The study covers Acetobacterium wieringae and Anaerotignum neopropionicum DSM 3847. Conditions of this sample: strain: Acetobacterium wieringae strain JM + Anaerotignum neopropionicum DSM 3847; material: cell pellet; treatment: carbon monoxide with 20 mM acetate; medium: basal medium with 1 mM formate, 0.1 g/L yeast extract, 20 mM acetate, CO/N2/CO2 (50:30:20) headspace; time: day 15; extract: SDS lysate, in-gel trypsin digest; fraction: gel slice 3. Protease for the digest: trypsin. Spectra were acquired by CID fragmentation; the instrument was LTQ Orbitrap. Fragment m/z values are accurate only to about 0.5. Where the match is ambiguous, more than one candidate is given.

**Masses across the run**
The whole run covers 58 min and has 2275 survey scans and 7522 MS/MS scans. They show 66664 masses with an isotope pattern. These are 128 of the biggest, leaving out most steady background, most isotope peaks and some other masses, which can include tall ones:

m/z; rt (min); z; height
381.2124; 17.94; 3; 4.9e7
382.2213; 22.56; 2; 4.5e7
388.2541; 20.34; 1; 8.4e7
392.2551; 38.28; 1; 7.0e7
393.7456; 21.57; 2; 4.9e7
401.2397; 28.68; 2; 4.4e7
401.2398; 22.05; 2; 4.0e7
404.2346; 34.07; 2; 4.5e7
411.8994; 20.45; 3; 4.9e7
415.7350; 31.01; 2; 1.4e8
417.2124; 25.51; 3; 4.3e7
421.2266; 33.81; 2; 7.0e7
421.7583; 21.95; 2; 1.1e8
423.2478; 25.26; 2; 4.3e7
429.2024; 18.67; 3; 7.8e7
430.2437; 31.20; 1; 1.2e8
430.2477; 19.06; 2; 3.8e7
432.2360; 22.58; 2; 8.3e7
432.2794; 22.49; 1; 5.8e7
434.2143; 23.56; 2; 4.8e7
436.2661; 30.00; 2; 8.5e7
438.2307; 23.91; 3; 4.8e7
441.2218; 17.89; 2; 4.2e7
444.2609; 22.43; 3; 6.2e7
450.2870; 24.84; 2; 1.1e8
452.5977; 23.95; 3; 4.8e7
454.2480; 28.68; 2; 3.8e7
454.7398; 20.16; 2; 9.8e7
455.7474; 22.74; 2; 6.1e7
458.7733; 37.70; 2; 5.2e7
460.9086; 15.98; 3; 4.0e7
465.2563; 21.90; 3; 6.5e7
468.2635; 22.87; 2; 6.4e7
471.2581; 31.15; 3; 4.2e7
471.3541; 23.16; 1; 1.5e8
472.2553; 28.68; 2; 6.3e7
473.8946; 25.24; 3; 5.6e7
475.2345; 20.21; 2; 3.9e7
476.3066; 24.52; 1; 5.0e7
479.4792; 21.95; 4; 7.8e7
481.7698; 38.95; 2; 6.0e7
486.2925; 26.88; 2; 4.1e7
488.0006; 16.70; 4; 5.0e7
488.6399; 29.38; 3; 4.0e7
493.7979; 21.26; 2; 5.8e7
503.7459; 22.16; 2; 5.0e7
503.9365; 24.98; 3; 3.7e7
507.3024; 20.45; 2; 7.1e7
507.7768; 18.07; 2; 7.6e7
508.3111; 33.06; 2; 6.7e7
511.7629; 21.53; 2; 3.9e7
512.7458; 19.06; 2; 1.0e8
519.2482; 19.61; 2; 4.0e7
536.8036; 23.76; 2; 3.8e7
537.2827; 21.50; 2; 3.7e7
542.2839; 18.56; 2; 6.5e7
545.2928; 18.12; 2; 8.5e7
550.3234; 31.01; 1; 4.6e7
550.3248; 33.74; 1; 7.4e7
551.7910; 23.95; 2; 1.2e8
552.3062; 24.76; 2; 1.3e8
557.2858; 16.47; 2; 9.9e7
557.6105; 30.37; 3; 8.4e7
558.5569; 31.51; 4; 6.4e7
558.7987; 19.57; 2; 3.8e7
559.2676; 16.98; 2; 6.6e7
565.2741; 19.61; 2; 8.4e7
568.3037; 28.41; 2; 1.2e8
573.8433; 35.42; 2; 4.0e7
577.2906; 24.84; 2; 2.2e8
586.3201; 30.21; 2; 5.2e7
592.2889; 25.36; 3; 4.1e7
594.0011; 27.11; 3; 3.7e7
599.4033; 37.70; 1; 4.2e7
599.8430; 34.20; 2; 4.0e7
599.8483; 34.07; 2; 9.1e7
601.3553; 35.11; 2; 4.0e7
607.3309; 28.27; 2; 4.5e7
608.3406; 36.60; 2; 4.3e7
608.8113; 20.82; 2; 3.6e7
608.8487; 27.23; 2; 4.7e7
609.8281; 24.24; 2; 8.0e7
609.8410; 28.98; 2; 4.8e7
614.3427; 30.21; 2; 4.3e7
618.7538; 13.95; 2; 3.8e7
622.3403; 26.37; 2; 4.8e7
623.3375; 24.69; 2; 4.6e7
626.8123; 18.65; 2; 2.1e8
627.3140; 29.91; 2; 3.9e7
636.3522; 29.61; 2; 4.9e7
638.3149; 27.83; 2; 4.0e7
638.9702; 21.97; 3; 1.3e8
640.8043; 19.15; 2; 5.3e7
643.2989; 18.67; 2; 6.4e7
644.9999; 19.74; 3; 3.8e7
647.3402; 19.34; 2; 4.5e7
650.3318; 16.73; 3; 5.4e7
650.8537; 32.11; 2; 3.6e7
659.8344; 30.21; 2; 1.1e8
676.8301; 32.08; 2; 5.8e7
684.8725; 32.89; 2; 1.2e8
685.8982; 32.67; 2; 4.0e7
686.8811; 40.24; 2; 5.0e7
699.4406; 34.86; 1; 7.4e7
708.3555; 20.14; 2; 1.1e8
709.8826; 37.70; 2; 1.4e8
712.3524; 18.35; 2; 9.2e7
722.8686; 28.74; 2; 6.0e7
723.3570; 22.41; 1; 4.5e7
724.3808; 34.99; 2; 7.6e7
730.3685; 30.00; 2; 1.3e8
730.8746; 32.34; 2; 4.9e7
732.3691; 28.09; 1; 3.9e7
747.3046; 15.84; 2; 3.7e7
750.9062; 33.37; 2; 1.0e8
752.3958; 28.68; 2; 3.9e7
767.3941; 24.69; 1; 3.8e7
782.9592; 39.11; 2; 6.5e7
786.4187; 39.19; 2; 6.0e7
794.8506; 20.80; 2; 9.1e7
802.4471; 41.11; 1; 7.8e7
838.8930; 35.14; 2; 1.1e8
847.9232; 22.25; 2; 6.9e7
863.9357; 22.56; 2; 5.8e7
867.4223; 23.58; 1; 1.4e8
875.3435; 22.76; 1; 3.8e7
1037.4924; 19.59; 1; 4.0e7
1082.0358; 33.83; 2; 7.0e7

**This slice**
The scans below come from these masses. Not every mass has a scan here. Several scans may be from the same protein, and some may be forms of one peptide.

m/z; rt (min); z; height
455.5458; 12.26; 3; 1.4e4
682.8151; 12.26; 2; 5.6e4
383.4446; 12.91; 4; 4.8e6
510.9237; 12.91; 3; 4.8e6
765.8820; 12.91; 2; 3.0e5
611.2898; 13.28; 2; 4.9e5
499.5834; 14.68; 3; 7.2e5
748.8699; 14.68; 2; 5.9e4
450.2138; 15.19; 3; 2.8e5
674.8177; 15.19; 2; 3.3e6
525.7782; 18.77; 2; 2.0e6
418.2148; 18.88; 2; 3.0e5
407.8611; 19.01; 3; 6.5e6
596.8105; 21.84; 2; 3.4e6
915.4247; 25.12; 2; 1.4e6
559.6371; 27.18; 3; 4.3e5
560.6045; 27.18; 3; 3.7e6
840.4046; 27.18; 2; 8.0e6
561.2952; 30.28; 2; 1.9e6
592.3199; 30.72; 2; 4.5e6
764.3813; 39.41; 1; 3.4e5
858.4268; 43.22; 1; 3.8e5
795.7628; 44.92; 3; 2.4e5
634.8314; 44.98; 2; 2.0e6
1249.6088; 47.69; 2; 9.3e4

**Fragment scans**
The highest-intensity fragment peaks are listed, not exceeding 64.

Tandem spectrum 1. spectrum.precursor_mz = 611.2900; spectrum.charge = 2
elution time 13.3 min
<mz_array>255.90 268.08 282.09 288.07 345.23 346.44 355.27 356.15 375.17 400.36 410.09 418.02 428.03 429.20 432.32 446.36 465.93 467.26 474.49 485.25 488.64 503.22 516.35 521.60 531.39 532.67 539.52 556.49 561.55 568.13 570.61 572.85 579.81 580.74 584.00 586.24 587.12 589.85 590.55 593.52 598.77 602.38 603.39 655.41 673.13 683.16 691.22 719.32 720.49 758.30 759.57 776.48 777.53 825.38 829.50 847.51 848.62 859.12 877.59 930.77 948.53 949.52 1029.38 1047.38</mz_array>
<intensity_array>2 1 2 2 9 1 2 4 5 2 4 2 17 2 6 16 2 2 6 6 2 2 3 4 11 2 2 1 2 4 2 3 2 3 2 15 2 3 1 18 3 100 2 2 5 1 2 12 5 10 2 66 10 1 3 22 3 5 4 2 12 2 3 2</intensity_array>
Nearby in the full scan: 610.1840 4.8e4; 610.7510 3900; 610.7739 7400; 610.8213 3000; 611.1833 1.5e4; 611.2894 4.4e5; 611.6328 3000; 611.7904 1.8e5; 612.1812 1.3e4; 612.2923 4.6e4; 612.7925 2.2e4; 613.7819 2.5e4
Peaks accounted for:
- 345.23: y3
- 474.49: y4
- 531.39: y5
- 719.32: y7
- 776.48: y8
- 847.51: y9
- 948.53: y10
- 375.17: b4
- 446.36: b5
- 877.59: b10
- 1047.38: b12
- 759.57: y8-17
- 829.50: y9-18
- 428.03: b5-18
- 485.25: b6-18
- 586.24: b7-18
- 1029.38: b12-18
- 602.38: p-18^2
- 429.20: b5-18 M+1
- 587.12: b7-18 M+1
- 777.53: y8 M+1
- 848.62: y9 M+1
- 949.52: y10 M+1
Sequence: SGETAGTSGEGLR (prob. 99%)
From: Ig domain-containing protein (FXB42_07885, A0A5D0WN88, Acetobacterium wieringae)

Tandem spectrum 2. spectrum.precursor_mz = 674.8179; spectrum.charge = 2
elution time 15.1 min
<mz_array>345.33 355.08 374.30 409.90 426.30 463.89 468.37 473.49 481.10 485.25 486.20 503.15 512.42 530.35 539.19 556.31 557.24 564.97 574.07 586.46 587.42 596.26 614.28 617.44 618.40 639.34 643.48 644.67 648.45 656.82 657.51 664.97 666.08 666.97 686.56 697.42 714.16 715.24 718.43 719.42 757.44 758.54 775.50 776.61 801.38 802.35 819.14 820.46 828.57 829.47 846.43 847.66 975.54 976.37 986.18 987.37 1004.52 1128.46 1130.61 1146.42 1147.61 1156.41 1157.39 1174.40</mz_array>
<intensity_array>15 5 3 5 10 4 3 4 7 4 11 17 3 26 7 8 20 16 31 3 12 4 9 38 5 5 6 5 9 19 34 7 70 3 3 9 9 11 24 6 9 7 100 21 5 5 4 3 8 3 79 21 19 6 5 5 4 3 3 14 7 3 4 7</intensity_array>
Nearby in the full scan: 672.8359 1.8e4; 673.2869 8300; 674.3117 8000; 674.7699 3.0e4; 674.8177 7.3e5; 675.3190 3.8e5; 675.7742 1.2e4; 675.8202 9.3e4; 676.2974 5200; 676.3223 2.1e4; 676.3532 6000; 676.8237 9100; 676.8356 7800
Peaks accounted for:
- 345.33: y3
- 473.49: y4
- 530.35: y5
- 617.44: y6
- 718.43: y7
- 775.50: y8
- 846.43: y9
- 975.54: y10
- 1146.42: y12
- 639.34: y13^2
- 374.30: b4
- 503.15: b5
- 1004.52: b11
- 512.42: y5-18
- 757.44: y8-18
- 828.57: y9-18
- 564.97: y12-18^2
- 485.25: b5-18
- 486.20: b5-17
- 556.31: b6-18
- 557.24: b6-17
- 614.28: b7-17
- 715.24: b8-17
- 801.38: b9-18
- 1156.41: b13-18
- 1157.39: b13-17
- 574.07: y12^2 or b6
- 666.08: p-18^2
- 618.40: y6 M+1
- 719.42: y7 M+1
- 776.61: y8 M+1
- 976.37: y10 M+1
- 1147.61: y12 M+1
Sequence: AMGNEAGTSGQGLR (prob. 99%)
From: Ig domain-containing protein (FXB42_07885, A0A5D0WN88, Acetobacterium wieringae)

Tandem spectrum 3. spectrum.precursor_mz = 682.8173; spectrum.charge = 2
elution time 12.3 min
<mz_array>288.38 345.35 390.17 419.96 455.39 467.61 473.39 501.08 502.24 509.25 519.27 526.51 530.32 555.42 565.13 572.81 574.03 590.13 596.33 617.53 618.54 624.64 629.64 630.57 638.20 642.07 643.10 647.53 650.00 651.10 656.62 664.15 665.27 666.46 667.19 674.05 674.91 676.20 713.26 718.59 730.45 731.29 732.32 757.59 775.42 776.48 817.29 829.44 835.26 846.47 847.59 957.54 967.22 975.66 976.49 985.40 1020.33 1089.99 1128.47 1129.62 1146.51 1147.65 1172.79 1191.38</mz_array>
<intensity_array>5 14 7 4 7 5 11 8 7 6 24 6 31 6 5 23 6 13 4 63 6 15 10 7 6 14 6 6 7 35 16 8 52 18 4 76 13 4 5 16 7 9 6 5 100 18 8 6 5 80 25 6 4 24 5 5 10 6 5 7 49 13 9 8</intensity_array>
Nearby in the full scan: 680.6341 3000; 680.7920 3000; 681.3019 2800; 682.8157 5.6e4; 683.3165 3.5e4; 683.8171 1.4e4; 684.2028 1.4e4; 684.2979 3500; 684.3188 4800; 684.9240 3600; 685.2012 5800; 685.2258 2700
Against scan 2, this peptide measures about 16.00 Da heavier. Recurring here: that scan's y4, y5, y6, y7, y8, y9, y10 and y12. Shifted by that mass: scan 2's b4 to 390.17, b5 to 519.27, b11 to 1020.33.
Peaks accounted for:
- 288.38: y2
- 345.35: y3
- 473.39: y4
- 530.32: y5
- 617.53: y6
- 718.59: y7
- 775.42: y8
- 846.47: y9
- 975.66: y10
- 1146.51: y12
- 390.17: b4
- 519.27: b5
- 590.13: b6
- 835.26: b9
- 1020.33: b11
- 455.39: y4-18
- 757.59: y8-18
- 829.44: y9-17
- 957.54: y10-18
- 1128.47: y12-18
- 1129.62: y12-17
- 730.45: b8-18
- 731.29: b8-17
- 817.29: b9-18
- 674.05: p-18^2
- 618.54: y6 M+1
- 776.48: y8 M+1
- 847.59: y9 M+1
- 976.49: y10 M+1
- 1147.65: y12 M+1
Sequence: AM[Oxidation]GNEAGTSGQGLR (prob. 99%)
From: Ig domain-containing protein (FXB42_07885, A0A5D0WN88, Acetobacterium wieringae)

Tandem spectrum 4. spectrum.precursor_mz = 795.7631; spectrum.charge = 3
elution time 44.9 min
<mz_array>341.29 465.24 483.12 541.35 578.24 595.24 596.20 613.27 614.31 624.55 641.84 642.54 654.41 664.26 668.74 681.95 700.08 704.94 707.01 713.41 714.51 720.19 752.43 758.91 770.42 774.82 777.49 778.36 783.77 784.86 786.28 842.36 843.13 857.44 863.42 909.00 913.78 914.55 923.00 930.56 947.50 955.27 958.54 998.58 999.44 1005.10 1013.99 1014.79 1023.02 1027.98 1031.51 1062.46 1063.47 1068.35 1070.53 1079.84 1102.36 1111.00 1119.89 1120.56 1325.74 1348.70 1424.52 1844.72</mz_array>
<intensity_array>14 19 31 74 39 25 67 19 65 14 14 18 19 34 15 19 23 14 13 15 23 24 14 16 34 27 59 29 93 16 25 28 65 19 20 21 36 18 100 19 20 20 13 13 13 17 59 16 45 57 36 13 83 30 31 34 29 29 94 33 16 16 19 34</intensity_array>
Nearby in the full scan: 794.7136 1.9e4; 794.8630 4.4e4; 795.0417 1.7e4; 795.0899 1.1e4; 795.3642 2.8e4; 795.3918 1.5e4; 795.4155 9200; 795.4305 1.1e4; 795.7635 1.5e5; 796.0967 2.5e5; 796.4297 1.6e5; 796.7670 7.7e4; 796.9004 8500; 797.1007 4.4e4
Peaks accounted for:
- 541.35: y5
- 654.41: y6
- 930.56: y8
- 1031.51: y9
- 1102.36: y10
- 958.54: y18^2
- 1023.02: y19^2
- 1079.84: y20^2
- 341.29: b3
- 770.42: b7
- 955.27: b9
- 1068.35: b10
- 642.54: b12^2
- 1027.98: b19^2
- 1063.47: b20^2
- 1119.89: b21^2
- 707.01: y13-18^2
- 863.42: y16-18^2
- 752.43: b7-18
- 668.74: b13-18^2
- 783.77: b15-18^2
- 857.44: b16-18^2
- 1111.00: b21-18^2
- 913.78: b17-18^2 or y17-18^2
- 923.00: y17^2 or b17^2
- 1844.72: b17 or y17
Sequence: NLIEATQGQINTATEM[Oxidation]IPIALK (prob. 99%)
From: Ig domain-containing protein (FXB42_07885, A0A5D0WN88, Acetobacterium wieringae)

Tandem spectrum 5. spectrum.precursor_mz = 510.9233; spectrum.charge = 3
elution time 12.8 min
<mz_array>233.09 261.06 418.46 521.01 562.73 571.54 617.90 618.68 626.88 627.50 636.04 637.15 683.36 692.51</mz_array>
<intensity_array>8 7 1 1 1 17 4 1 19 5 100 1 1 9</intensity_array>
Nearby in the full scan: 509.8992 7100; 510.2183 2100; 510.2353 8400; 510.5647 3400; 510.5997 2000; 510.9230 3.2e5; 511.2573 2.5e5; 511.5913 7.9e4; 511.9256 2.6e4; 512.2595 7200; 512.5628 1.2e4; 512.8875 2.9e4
Peaks accounted for:
- 571.54: y10^2
- 636.04: y11^2
- 692.51: y12^2
- 261.06: b2
- 626.88: y11-18^2
- 233.09: a2
Sequence: FLETANNEKEHAK (prob. 90%)
From: Rubrerythrin-1 (rbr1, A0A136WHV6, Anaerotignum neopropionicum)

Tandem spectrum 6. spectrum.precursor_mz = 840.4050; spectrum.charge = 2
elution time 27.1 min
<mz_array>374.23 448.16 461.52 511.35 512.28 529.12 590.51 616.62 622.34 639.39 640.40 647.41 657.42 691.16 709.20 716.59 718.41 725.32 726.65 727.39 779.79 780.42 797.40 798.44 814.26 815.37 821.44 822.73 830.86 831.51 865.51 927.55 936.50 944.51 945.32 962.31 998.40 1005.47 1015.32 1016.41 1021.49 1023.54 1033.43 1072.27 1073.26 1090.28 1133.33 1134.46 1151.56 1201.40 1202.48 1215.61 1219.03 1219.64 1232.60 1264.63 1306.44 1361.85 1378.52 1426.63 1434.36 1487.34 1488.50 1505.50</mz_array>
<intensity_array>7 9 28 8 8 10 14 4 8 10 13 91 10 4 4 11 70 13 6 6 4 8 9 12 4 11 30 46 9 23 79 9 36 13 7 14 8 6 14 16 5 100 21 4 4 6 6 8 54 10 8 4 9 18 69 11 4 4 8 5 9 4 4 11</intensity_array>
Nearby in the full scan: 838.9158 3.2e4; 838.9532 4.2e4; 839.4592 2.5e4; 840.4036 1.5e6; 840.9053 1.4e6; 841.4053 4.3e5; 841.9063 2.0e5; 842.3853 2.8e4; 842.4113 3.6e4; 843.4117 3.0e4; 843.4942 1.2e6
Peaks accounted for:
- 374.23: y3
- 461.52: y4
- 590.51: y5
- 647.41: y6
- 718.41: y7
- 865.51: y8
- 936.50: y9
- 1023.54: y10
- 1151.56: y11
- 1264.63: y12
- 1378.52: y13
- 725.32: y14^2
- 529.12: b5
- 657.42: b6
- 815.37: b8
- 962.31: b9
- 1033.43: b10
- 1219.64: b12
- 1505.50: b15
- 1361.85: y13-17
- 511.35: b5-18
- 639.39: b6-18
- 640.40: b6-17
- 727.39: b7-17
- 797.40: b8-18
- 798.44: b8-17
- 944.51: b9-18
- 1016.41: b10-17
- 512.28: b5-17 or y10^2
- 716.59: y14-18^2 or a7
- 831.51: p-18^2
- 945.32: b9-18 M+1
Sequence: TEANLQSAFAGESQAR (prob. 99%)
From: Rubrerythrin-1 (rbr1, A0A136WHV6, Anaerotignum neopropionicum)

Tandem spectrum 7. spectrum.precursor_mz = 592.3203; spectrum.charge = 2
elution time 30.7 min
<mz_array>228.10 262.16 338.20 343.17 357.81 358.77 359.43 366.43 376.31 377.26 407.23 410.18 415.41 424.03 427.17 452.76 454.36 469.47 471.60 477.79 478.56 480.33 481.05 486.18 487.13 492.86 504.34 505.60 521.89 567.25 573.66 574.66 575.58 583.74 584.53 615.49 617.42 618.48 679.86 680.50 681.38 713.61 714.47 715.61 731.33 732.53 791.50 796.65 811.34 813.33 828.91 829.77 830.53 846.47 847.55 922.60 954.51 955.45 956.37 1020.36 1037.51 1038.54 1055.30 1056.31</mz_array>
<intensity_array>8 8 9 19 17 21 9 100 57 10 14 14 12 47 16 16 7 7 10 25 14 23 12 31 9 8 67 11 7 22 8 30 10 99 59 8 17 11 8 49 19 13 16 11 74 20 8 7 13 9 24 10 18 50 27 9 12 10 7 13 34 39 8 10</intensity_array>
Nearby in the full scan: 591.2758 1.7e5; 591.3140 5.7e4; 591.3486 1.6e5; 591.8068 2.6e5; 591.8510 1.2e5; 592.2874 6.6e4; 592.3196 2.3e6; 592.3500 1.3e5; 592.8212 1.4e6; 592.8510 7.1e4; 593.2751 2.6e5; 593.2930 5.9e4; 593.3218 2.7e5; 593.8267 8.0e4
Peaks accounted for:
- 262.16: y2
- 376.31: y3
- 504.34: y4
- 617.42: y5
- 731.33: y6
- 366.43: y6^2
- 846.47: y7
- 424.03: y7^2
- 480.33: y8^2
- 338.20: b3
- 567.25: b5
- 680.50: b6
- 922.60: b8
- 1037.51: b9
- 791.50: b7-17
- 583.74: p-18^2
- 377.26: y3 M+1
- 681.38: b6 M+1
- 847.55: y7 M+1
Sequence: [Gln->pyro-Glu]-QLLDNLKNDK (prob. 99%)
From: Rubrerythrin-1 (rbr1, A0A136WHV6, Anaerotignum neopropionicum)

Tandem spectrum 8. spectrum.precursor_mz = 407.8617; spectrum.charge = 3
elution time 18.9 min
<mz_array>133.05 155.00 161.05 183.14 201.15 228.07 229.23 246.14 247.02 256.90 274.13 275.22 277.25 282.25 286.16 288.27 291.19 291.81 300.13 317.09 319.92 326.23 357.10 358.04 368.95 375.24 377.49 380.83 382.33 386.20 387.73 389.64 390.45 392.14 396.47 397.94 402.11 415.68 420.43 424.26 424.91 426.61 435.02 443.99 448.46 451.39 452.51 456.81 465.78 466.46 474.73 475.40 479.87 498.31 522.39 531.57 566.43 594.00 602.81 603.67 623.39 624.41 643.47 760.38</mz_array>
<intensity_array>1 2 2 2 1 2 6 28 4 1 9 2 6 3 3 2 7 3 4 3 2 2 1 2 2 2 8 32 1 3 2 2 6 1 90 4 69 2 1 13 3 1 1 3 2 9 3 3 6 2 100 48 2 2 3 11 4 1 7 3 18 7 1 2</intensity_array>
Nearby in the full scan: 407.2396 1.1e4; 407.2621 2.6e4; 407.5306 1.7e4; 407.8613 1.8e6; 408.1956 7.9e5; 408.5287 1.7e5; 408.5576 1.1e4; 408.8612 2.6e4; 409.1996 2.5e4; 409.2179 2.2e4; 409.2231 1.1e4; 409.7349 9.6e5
Peaks accounted for:
- 531.57: y5
- 424.26: y9^2
- 274.13: b3
- 246.14: a3
- 474.73: y10^2 or y4
- 402.11: p-18^3
Sequence: SGETAGTSGEGLR (prob. 75%); else other (prob. 25%)
From: Ig domain-containing protein (FXB42_07885, A0A5D0WN88, Acetobacterium wieringae), if the peptide is right

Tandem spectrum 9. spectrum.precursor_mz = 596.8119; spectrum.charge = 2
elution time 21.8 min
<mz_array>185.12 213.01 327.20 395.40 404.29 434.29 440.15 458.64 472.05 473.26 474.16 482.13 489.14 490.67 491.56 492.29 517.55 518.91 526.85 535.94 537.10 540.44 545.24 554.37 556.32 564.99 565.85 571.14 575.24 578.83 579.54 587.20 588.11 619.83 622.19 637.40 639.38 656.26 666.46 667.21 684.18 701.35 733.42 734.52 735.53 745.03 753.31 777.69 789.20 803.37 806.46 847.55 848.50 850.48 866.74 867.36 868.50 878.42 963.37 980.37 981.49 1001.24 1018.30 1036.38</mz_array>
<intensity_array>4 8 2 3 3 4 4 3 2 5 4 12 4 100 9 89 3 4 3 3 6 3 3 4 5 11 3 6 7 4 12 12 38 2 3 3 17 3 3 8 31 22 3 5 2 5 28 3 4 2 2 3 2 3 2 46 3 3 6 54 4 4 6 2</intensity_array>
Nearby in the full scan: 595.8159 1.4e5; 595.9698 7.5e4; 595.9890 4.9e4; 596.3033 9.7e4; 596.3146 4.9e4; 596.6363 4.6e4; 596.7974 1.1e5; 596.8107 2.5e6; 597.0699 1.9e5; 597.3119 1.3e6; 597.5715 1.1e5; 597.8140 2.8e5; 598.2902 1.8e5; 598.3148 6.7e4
Peaks accounted for:
- 492.29: y4
- 639.38: y5
- 753.31: y6
- 867.36: y7
- 980.37: y8
- 490.67: y8^2
- 213.01: b2
- 440.15: b4
- 554.37: b5
- 701.35: b6
- 963.37: y8-17
- 185.12: a2
- 588.11: p-18^2
- 868.50: y7 M+1
- 981.49: y8 M+1
Sequence: LVLNNM[Oxidation]PGYR (prob. 99%)
From: Ig domain-containing protein (FXB42_07885, A0A5D0WN88, Acetobacterium wieringae)

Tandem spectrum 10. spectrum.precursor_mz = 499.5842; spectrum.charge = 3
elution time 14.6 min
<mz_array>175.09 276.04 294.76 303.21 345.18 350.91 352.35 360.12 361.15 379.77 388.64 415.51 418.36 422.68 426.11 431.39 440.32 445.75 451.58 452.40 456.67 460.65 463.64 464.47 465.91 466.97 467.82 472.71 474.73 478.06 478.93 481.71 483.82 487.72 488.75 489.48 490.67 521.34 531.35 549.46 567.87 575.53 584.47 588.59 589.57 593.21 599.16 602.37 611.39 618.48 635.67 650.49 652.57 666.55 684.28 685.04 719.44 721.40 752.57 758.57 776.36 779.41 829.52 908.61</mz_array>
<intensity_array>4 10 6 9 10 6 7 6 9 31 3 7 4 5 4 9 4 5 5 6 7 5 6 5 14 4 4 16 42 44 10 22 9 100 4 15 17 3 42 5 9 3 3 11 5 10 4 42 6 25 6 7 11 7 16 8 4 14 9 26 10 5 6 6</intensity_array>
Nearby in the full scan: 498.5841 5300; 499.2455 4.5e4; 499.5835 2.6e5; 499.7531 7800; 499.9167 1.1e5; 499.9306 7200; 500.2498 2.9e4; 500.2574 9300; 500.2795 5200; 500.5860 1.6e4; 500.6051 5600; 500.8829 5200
Relative to scan 1, this peptide measures about 275.17 Da heavier. Shared peaks include scan 1's y3, y5, y7 and y8. Moved by the same mass: scan 1's b4 to 650.49 (b6 here), b5 to 721.40 (b7 here).
Peaks accounted for:
- 175.09: y1
- 345.18: y3
- 531.35: y5
- 618.48: y6
- 719.44: y7
- 776.36: y8
- 388.64: y8^2
- 474.73: y10^2
- 611.39: y13^2
- 276.04: b2
- 549.46: b5
- 650.49: b6
- 721.40: b7
- 361.15: b7^2
- 440.32: b9^2
- 483.82: b10^2
- 379.77: y8-18^2
- 465.91: y10-18^2
- 602.37: y13-18^2
- 431.39: b9-18^2
- 567.87: y12^2 or b12-18^2
Sequence: FKSGETAGTSGEGLR (prob. 99%)
From: Ig domain-containing protein (FXB42_07885, A0A5D0WN88, Acetobacterium wieringae)

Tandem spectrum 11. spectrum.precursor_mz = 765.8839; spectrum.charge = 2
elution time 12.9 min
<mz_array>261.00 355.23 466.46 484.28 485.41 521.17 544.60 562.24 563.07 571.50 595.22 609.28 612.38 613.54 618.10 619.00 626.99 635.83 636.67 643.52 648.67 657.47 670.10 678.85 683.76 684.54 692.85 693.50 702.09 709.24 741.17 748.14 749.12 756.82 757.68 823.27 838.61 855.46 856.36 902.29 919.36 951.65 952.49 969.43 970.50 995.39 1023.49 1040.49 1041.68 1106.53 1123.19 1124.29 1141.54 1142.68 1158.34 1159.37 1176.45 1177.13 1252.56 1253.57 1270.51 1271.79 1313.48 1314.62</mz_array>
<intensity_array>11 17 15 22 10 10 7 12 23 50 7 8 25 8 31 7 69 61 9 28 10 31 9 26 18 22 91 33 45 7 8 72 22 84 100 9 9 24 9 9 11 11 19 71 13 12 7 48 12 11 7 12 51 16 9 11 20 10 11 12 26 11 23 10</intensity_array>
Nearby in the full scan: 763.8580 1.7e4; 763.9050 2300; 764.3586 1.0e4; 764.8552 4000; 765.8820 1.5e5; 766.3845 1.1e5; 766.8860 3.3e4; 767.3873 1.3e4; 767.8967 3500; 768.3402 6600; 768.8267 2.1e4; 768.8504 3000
Same neutral mass as scan 5, at another charge and at about the same time. Shared peaks include scan 5's b2, y10^2 and y11^2.
Peaks accounted for:
- 355.23: y3
- 484.28: y4
- 612.38: y5
- 741.17: y6
- 855.46: y7
- 969.43: y8
- 1040.49: y9
- 1141.54: y10
- 571.50: y10^2
- 1270.51: y11
- 635.83: y11^2
- 261.00: b2
- 562.24: b5
- 919.36: b8
- 1176.45: b10
- 1313.48: b11
- 657.47: b11^2
- 595.22: y5-17
- 952.49: y8-17
- 1023.49: y9-17
- 1252.56: y11-18
- 1253.57: y11-17
- 902.29: b8-17
- 1159.37: b10-17
- 692.85: b12^2 or y12^2
- 756.82: p-18^2
- 757.68: p-17^2
- 613.54: y5 M+1
- 856.36: y7 M+1
- 970.50: y8 M+1
- 1041.68: y9 M+1
- 1142.68: y10 M+1
- 1314.62: b11 M+1
Sequence: FLETANNEKEHAK (prob. 99%)
From: Rubrerythrin-1 (rbr1, A0A136WHV6, Anaerotignum neopropionicum)

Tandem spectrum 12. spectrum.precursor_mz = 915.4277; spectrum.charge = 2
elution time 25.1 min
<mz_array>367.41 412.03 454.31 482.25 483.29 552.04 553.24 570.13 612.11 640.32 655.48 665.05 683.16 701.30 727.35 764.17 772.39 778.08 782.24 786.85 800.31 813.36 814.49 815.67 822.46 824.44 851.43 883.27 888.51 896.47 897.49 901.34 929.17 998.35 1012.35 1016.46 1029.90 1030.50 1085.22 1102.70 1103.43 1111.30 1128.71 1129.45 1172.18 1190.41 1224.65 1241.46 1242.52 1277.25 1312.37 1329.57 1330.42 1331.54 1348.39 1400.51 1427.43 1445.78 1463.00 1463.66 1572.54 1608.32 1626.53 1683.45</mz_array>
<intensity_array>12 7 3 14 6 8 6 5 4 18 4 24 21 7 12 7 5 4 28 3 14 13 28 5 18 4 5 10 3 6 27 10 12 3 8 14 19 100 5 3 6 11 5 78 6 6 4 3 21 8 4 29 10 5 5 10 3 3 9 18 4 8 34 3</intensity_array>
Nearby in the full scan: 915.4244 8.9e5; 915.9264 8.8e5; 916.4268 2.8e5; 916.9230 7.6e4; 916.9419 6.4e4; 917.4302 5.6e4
Peaks accounted for:
- 367.41: y3
- 482.25: y4
- 640.32: y6
- 727.35: y7
- 814.49: y8
- 929.17: y9
- 1030.50: y10
- 1129.45: y11
- 1242.52: y12
- 1329.57: y13
- 1400.51: y14
- 1572.54: y16
- 786.85: y16^2
- 822.46: y17^2
- 701.30: b8
- 800.31: b9
- 901.34: b10
- 1016.46: b11
- 1103.43: b12
- 1190.41: b13
- 1463.66: b16
- 1626.53: b17
- 1012.35: y10-18
- 1224.65: y12-18
- 813.36: y17-18^2
- 412.03: b5-18
- 570.13: b7-18
- 683.16: b8-18
- 782.24: b9-18
- 883.27: b10-18
- 998.35: b11-18
- 1445.78: b16-18
- 772.39: a9
- 815.67: y8 M+1
- 1330.42: y13 M+1
Sequence: SVAGDASLVTDSSSADYGK (prob. 99%)
From: Ig domain-containing protein (FXB42_07885, A0A5D0WN88, Acetobacterium wieringae)

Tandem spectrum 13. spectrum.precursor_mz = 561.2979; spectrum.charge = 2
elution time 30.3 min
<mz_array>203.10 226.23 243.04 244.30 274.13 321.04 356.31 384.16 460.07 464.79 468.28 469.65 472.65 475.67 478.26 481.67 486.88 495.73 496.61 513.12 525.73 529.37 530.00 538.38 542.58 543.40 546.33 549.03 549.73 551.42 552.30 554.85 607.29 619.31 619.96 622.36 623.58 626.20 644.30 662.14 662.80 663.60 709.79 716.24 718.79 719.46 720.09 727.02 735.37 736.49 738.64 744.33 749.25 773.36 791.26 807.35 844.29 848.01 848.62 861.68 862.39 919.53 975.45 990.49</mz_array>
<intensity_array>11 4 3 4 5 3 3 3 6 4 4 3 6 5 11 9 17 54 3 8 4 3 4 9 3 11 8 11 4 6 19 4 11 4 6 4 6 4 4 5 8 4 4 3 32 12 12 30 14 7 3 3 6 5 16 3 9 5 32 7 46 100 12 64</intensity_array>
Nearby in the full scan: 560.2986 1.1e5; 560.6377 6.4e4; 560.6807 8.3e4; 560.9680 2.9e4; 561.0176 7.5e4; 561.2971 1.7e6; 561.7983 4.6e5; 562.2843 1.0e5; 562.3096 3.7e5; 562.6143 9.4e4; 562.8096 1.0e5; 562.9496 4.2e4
Peaks accounted for:
- 203.10: y2
- 274.13: y3
- 644.30: y6
- 478.26: b4
- 607.29: b5
- 735.37: b6
- 848.62: b7
- 919.53: b8
- 990.49: b9
- 495.73: b9^2
- 975.45: y9-18
- 552.30: p-18^2
- 736.49: b6 M+1
Sequence: KEGYEQIAAL (prob. 99%)
From: Rubrerythrin-1 (rbr1, A0A136WHV6, Anaerotignum neopropionicum)

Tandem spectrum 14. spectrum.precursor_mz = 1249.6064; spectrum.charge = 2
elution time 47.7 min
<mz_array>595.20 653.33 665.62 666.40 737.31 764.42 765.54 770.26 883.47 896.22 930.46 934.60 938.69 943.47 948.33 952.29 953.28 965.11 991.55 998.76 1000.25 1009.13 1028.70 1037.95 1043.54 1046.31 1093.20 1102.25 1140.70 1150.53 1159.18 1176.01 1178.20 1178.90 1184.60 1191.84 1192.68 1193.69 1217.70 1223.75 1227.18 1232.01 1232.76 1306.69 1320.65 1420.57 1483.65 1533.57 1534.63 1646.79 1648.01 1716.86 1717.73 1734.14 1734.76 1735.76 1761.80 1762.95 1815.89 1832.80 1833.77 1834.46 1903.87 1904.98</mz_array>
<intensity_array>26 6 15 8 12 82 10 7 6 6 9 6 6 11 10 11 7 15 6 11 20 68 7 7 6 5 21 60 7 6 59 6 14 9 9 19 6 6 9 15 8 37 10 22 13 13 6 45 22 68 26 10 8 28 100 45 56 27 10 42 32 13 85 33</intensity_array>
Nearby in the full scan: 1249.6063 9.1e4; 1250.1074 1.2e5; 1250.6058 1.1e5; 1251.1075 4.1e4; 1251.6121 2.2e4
Peaks accounted for:
- 595.20: y5
- 737.31: y7
- 1320.65: y12
- 1734.76: y16
- 764.42: b7
- 1306.69: b12
- 1420.57: b13
- 1533.57: b14
- 1646.79: b15
- 1761.80: b16
- 1832.80: b17
- 1903.87: b18
- 1009.13: b19^2
- 1102.25: b21^2
- 1159.18: b22^2
- 930.46: b9-18
- 1150.53: a11
- 948.33: b9 or y9-17
- 1815.89: b17-17 or y17-18
- 765.54: b7 M+1
- 1534.63: b14 M+1
- 1735.76: y16 M+1
- 1762.95: b16 M+1
- 1904.98: b18 M+1
Sequence: LLHEGDVPSTEQNLLDAALGENY (prob. 99%)
From: Rubrerythrin-1 (rbr1, A0A136WHV6, Anaerotignum neopropionicum)

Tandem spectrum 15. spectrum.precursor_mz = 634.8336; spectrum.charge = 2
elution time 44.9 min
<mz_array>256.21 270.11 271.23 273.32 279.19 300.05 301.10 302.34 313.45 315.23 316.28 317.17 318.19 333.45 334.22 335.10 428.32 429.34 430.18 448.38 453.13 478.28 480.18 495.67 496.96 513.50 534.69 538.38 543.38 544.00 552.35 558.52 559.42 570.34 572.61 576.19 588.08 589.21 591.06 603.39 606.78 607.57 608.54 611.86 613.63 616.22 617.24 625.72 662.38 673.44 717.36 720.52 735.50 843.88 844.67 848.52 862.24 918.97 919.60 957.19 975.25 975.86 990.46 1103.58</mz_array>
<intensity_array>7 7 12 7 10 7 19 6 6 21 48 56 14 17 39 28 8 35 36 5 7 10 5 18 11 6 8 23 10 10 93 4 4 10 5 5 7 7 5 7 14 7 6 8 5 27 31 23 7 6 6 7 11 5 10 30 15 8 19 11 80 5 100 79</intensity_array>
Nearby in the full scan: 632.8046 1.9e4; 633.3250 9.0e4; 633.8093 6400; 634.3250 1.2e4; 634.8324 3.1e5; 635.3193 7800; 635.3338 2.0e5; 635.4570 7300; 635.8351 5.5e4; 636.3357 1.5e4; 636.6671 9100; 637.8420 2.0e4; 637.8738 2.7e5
Compared with scan 13, the neutral mass is about 147.07 Da heavier. Recurring here: scan 13's b4, b6, b7, b8 and b9.
Peaks accounted for:
- 279.19: y2
- 662.38: y6
- 315.23: b3
- 478.28: b4
- 735.50: b6
- 848.52: b7
- 919.60: b8
- 990.46: b9
- 1103.58: b10
- 552.35: b10^2
- 589.21: b5-18
- 717.36: b6-18
- 625.72: p-18^2
Sequence: KEGYEQIAALF (prob. 99%)
From: Rubrerythrin-1 (rbr1, A0A136WHV6, Anaerotignum neopropionicum)

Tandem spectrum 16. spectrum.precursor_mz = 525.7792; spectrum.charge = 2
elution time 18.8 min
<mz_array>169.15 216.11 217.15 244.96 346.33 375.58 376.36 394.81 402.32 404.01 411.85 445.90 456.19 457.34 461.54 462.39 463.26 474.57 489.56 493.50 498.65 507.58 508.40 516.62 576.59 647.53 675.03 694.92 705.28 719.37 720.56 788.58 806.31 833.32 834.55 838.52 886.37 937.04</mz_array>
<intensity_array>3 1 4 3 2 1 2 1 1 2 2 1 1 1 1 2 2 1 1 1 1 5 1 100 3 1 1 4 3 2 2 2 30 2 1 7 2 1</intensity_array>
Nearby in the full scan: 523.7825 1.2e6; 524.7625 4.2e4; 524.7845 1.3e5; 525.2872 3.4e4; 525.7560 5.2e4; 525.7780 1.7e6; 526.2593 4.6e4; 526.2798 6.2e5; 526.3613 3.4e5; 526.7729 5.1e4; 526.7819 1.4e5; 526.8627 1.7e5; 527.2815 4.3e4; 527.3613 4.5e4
Peaks accounted for:
- 376.36: y3
- 576.59: y5
- 705.28: y6
- 806.31: y7
- 404.01: y7^2
- 217.15: a2
- 516.62: p-18^2
Sequence: LMTESIQTK (prob. 99%)
From: Ig domain-containing protein (FXB42_07885, A0A5D0WN88, Acetobacterium wieringae)

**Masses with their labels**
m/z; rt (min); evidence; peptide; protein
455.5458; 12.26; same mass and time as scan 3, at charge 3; AM[Oxidation]GNEAGTSGQGLR; Ig domain-containing protein (A0A5D0WN88)
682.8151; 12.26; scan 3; AM[Oxidation]GNEAGTSGQGLR; Ig domain-containing protein (A0A5D0WN88)
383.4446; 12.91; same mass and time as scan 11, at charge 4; FLETANNEKEHAK; rbr1
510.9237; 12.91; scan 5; FLETANNEKEHAK; rbr1
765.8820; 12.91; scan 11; FLETANNEKEHAK; rbr1
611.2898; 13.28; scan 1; SGETAGTSGEGLR; Ig domain-containing protein (A0A5D0WN88)
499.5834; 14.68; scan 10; FKSGETAGTSGEGLR; Ig domain-containing protein (A0A5D0WN88)
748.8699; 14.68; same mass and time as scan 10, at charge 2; FKSGETAGTSGEGLR; Ig domain-containing protein (A0A5D0WN88)
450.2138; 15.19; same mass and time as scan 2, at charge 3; AMGNEAGTSGQGLR; Ig domain-containing protein (A0A5D0WN88)
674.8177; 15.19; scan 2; AMGNEAGTSGQGLR; Ig domain-containing protein (A0A5D0WN88)
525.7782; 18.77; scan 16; LMTESIQTK; Ig domain-containing protein (A0A5D0WN88)
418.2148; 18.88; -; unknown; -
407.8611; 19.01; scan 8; SGETAGTSGEGLR (uncertain); Ig domain-containing protein (A0A5D0WN88), if the peptide is right
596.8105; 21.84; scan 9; LVLNNM[Oxidation]PGYR; Ig domain-containing protein (A0A5D0WN88)
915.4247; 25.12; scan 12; SVAGDASLVTDSSSADYGK; Ig domain-containing protein (A0A5D0WN88)
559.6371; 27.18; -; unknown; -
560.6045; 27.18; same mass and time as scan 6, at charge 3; TEANLQSAFAGESQAR; rbr1
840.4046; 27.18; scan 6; TEANLQSAFAGESQAR; rbr1
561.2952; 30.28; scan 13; KEGYEQIAAL; rbr1
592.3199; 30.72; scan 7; [Gln->pyro-Glu]-QLLDNLKNDK; rbr1
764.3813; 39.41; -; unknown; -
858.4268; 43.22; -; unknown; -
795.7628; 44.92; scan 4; NLIEATQGQINTATEM[Oxidation]IPIALK; Ig domain-containing protein (A0A5D0WN88)
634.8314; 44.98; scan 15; KEGYEQIAALF; rbr1
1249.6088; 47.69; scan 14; LLHEGDVPSTEQNLLDAALGENY; rbr1

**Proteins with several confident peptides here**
- Scans 1, 2, 3, 4, 9, 10, 12 and 16: 7 peptides of Ig domain-containing protein (FXB42_07885, A0A5D0WN88, Acetobacterium wieringae). These scans cover residues 104-117, 123-132, 155-169, 1105-1126, 1231-1239 and 1262-1280 of its 1316 residues. Scan 8 may belong here too.
- Scans 5, 6, 7, 11, 13, 14 and 15: 6 peptides of Rubrerythrin-1 (rbr1, A0A136WHV6, Anaerotignum neopropionicum). These scans cover residues 8-23, 35-57, 62-84 and 125-134 of its 179 residues.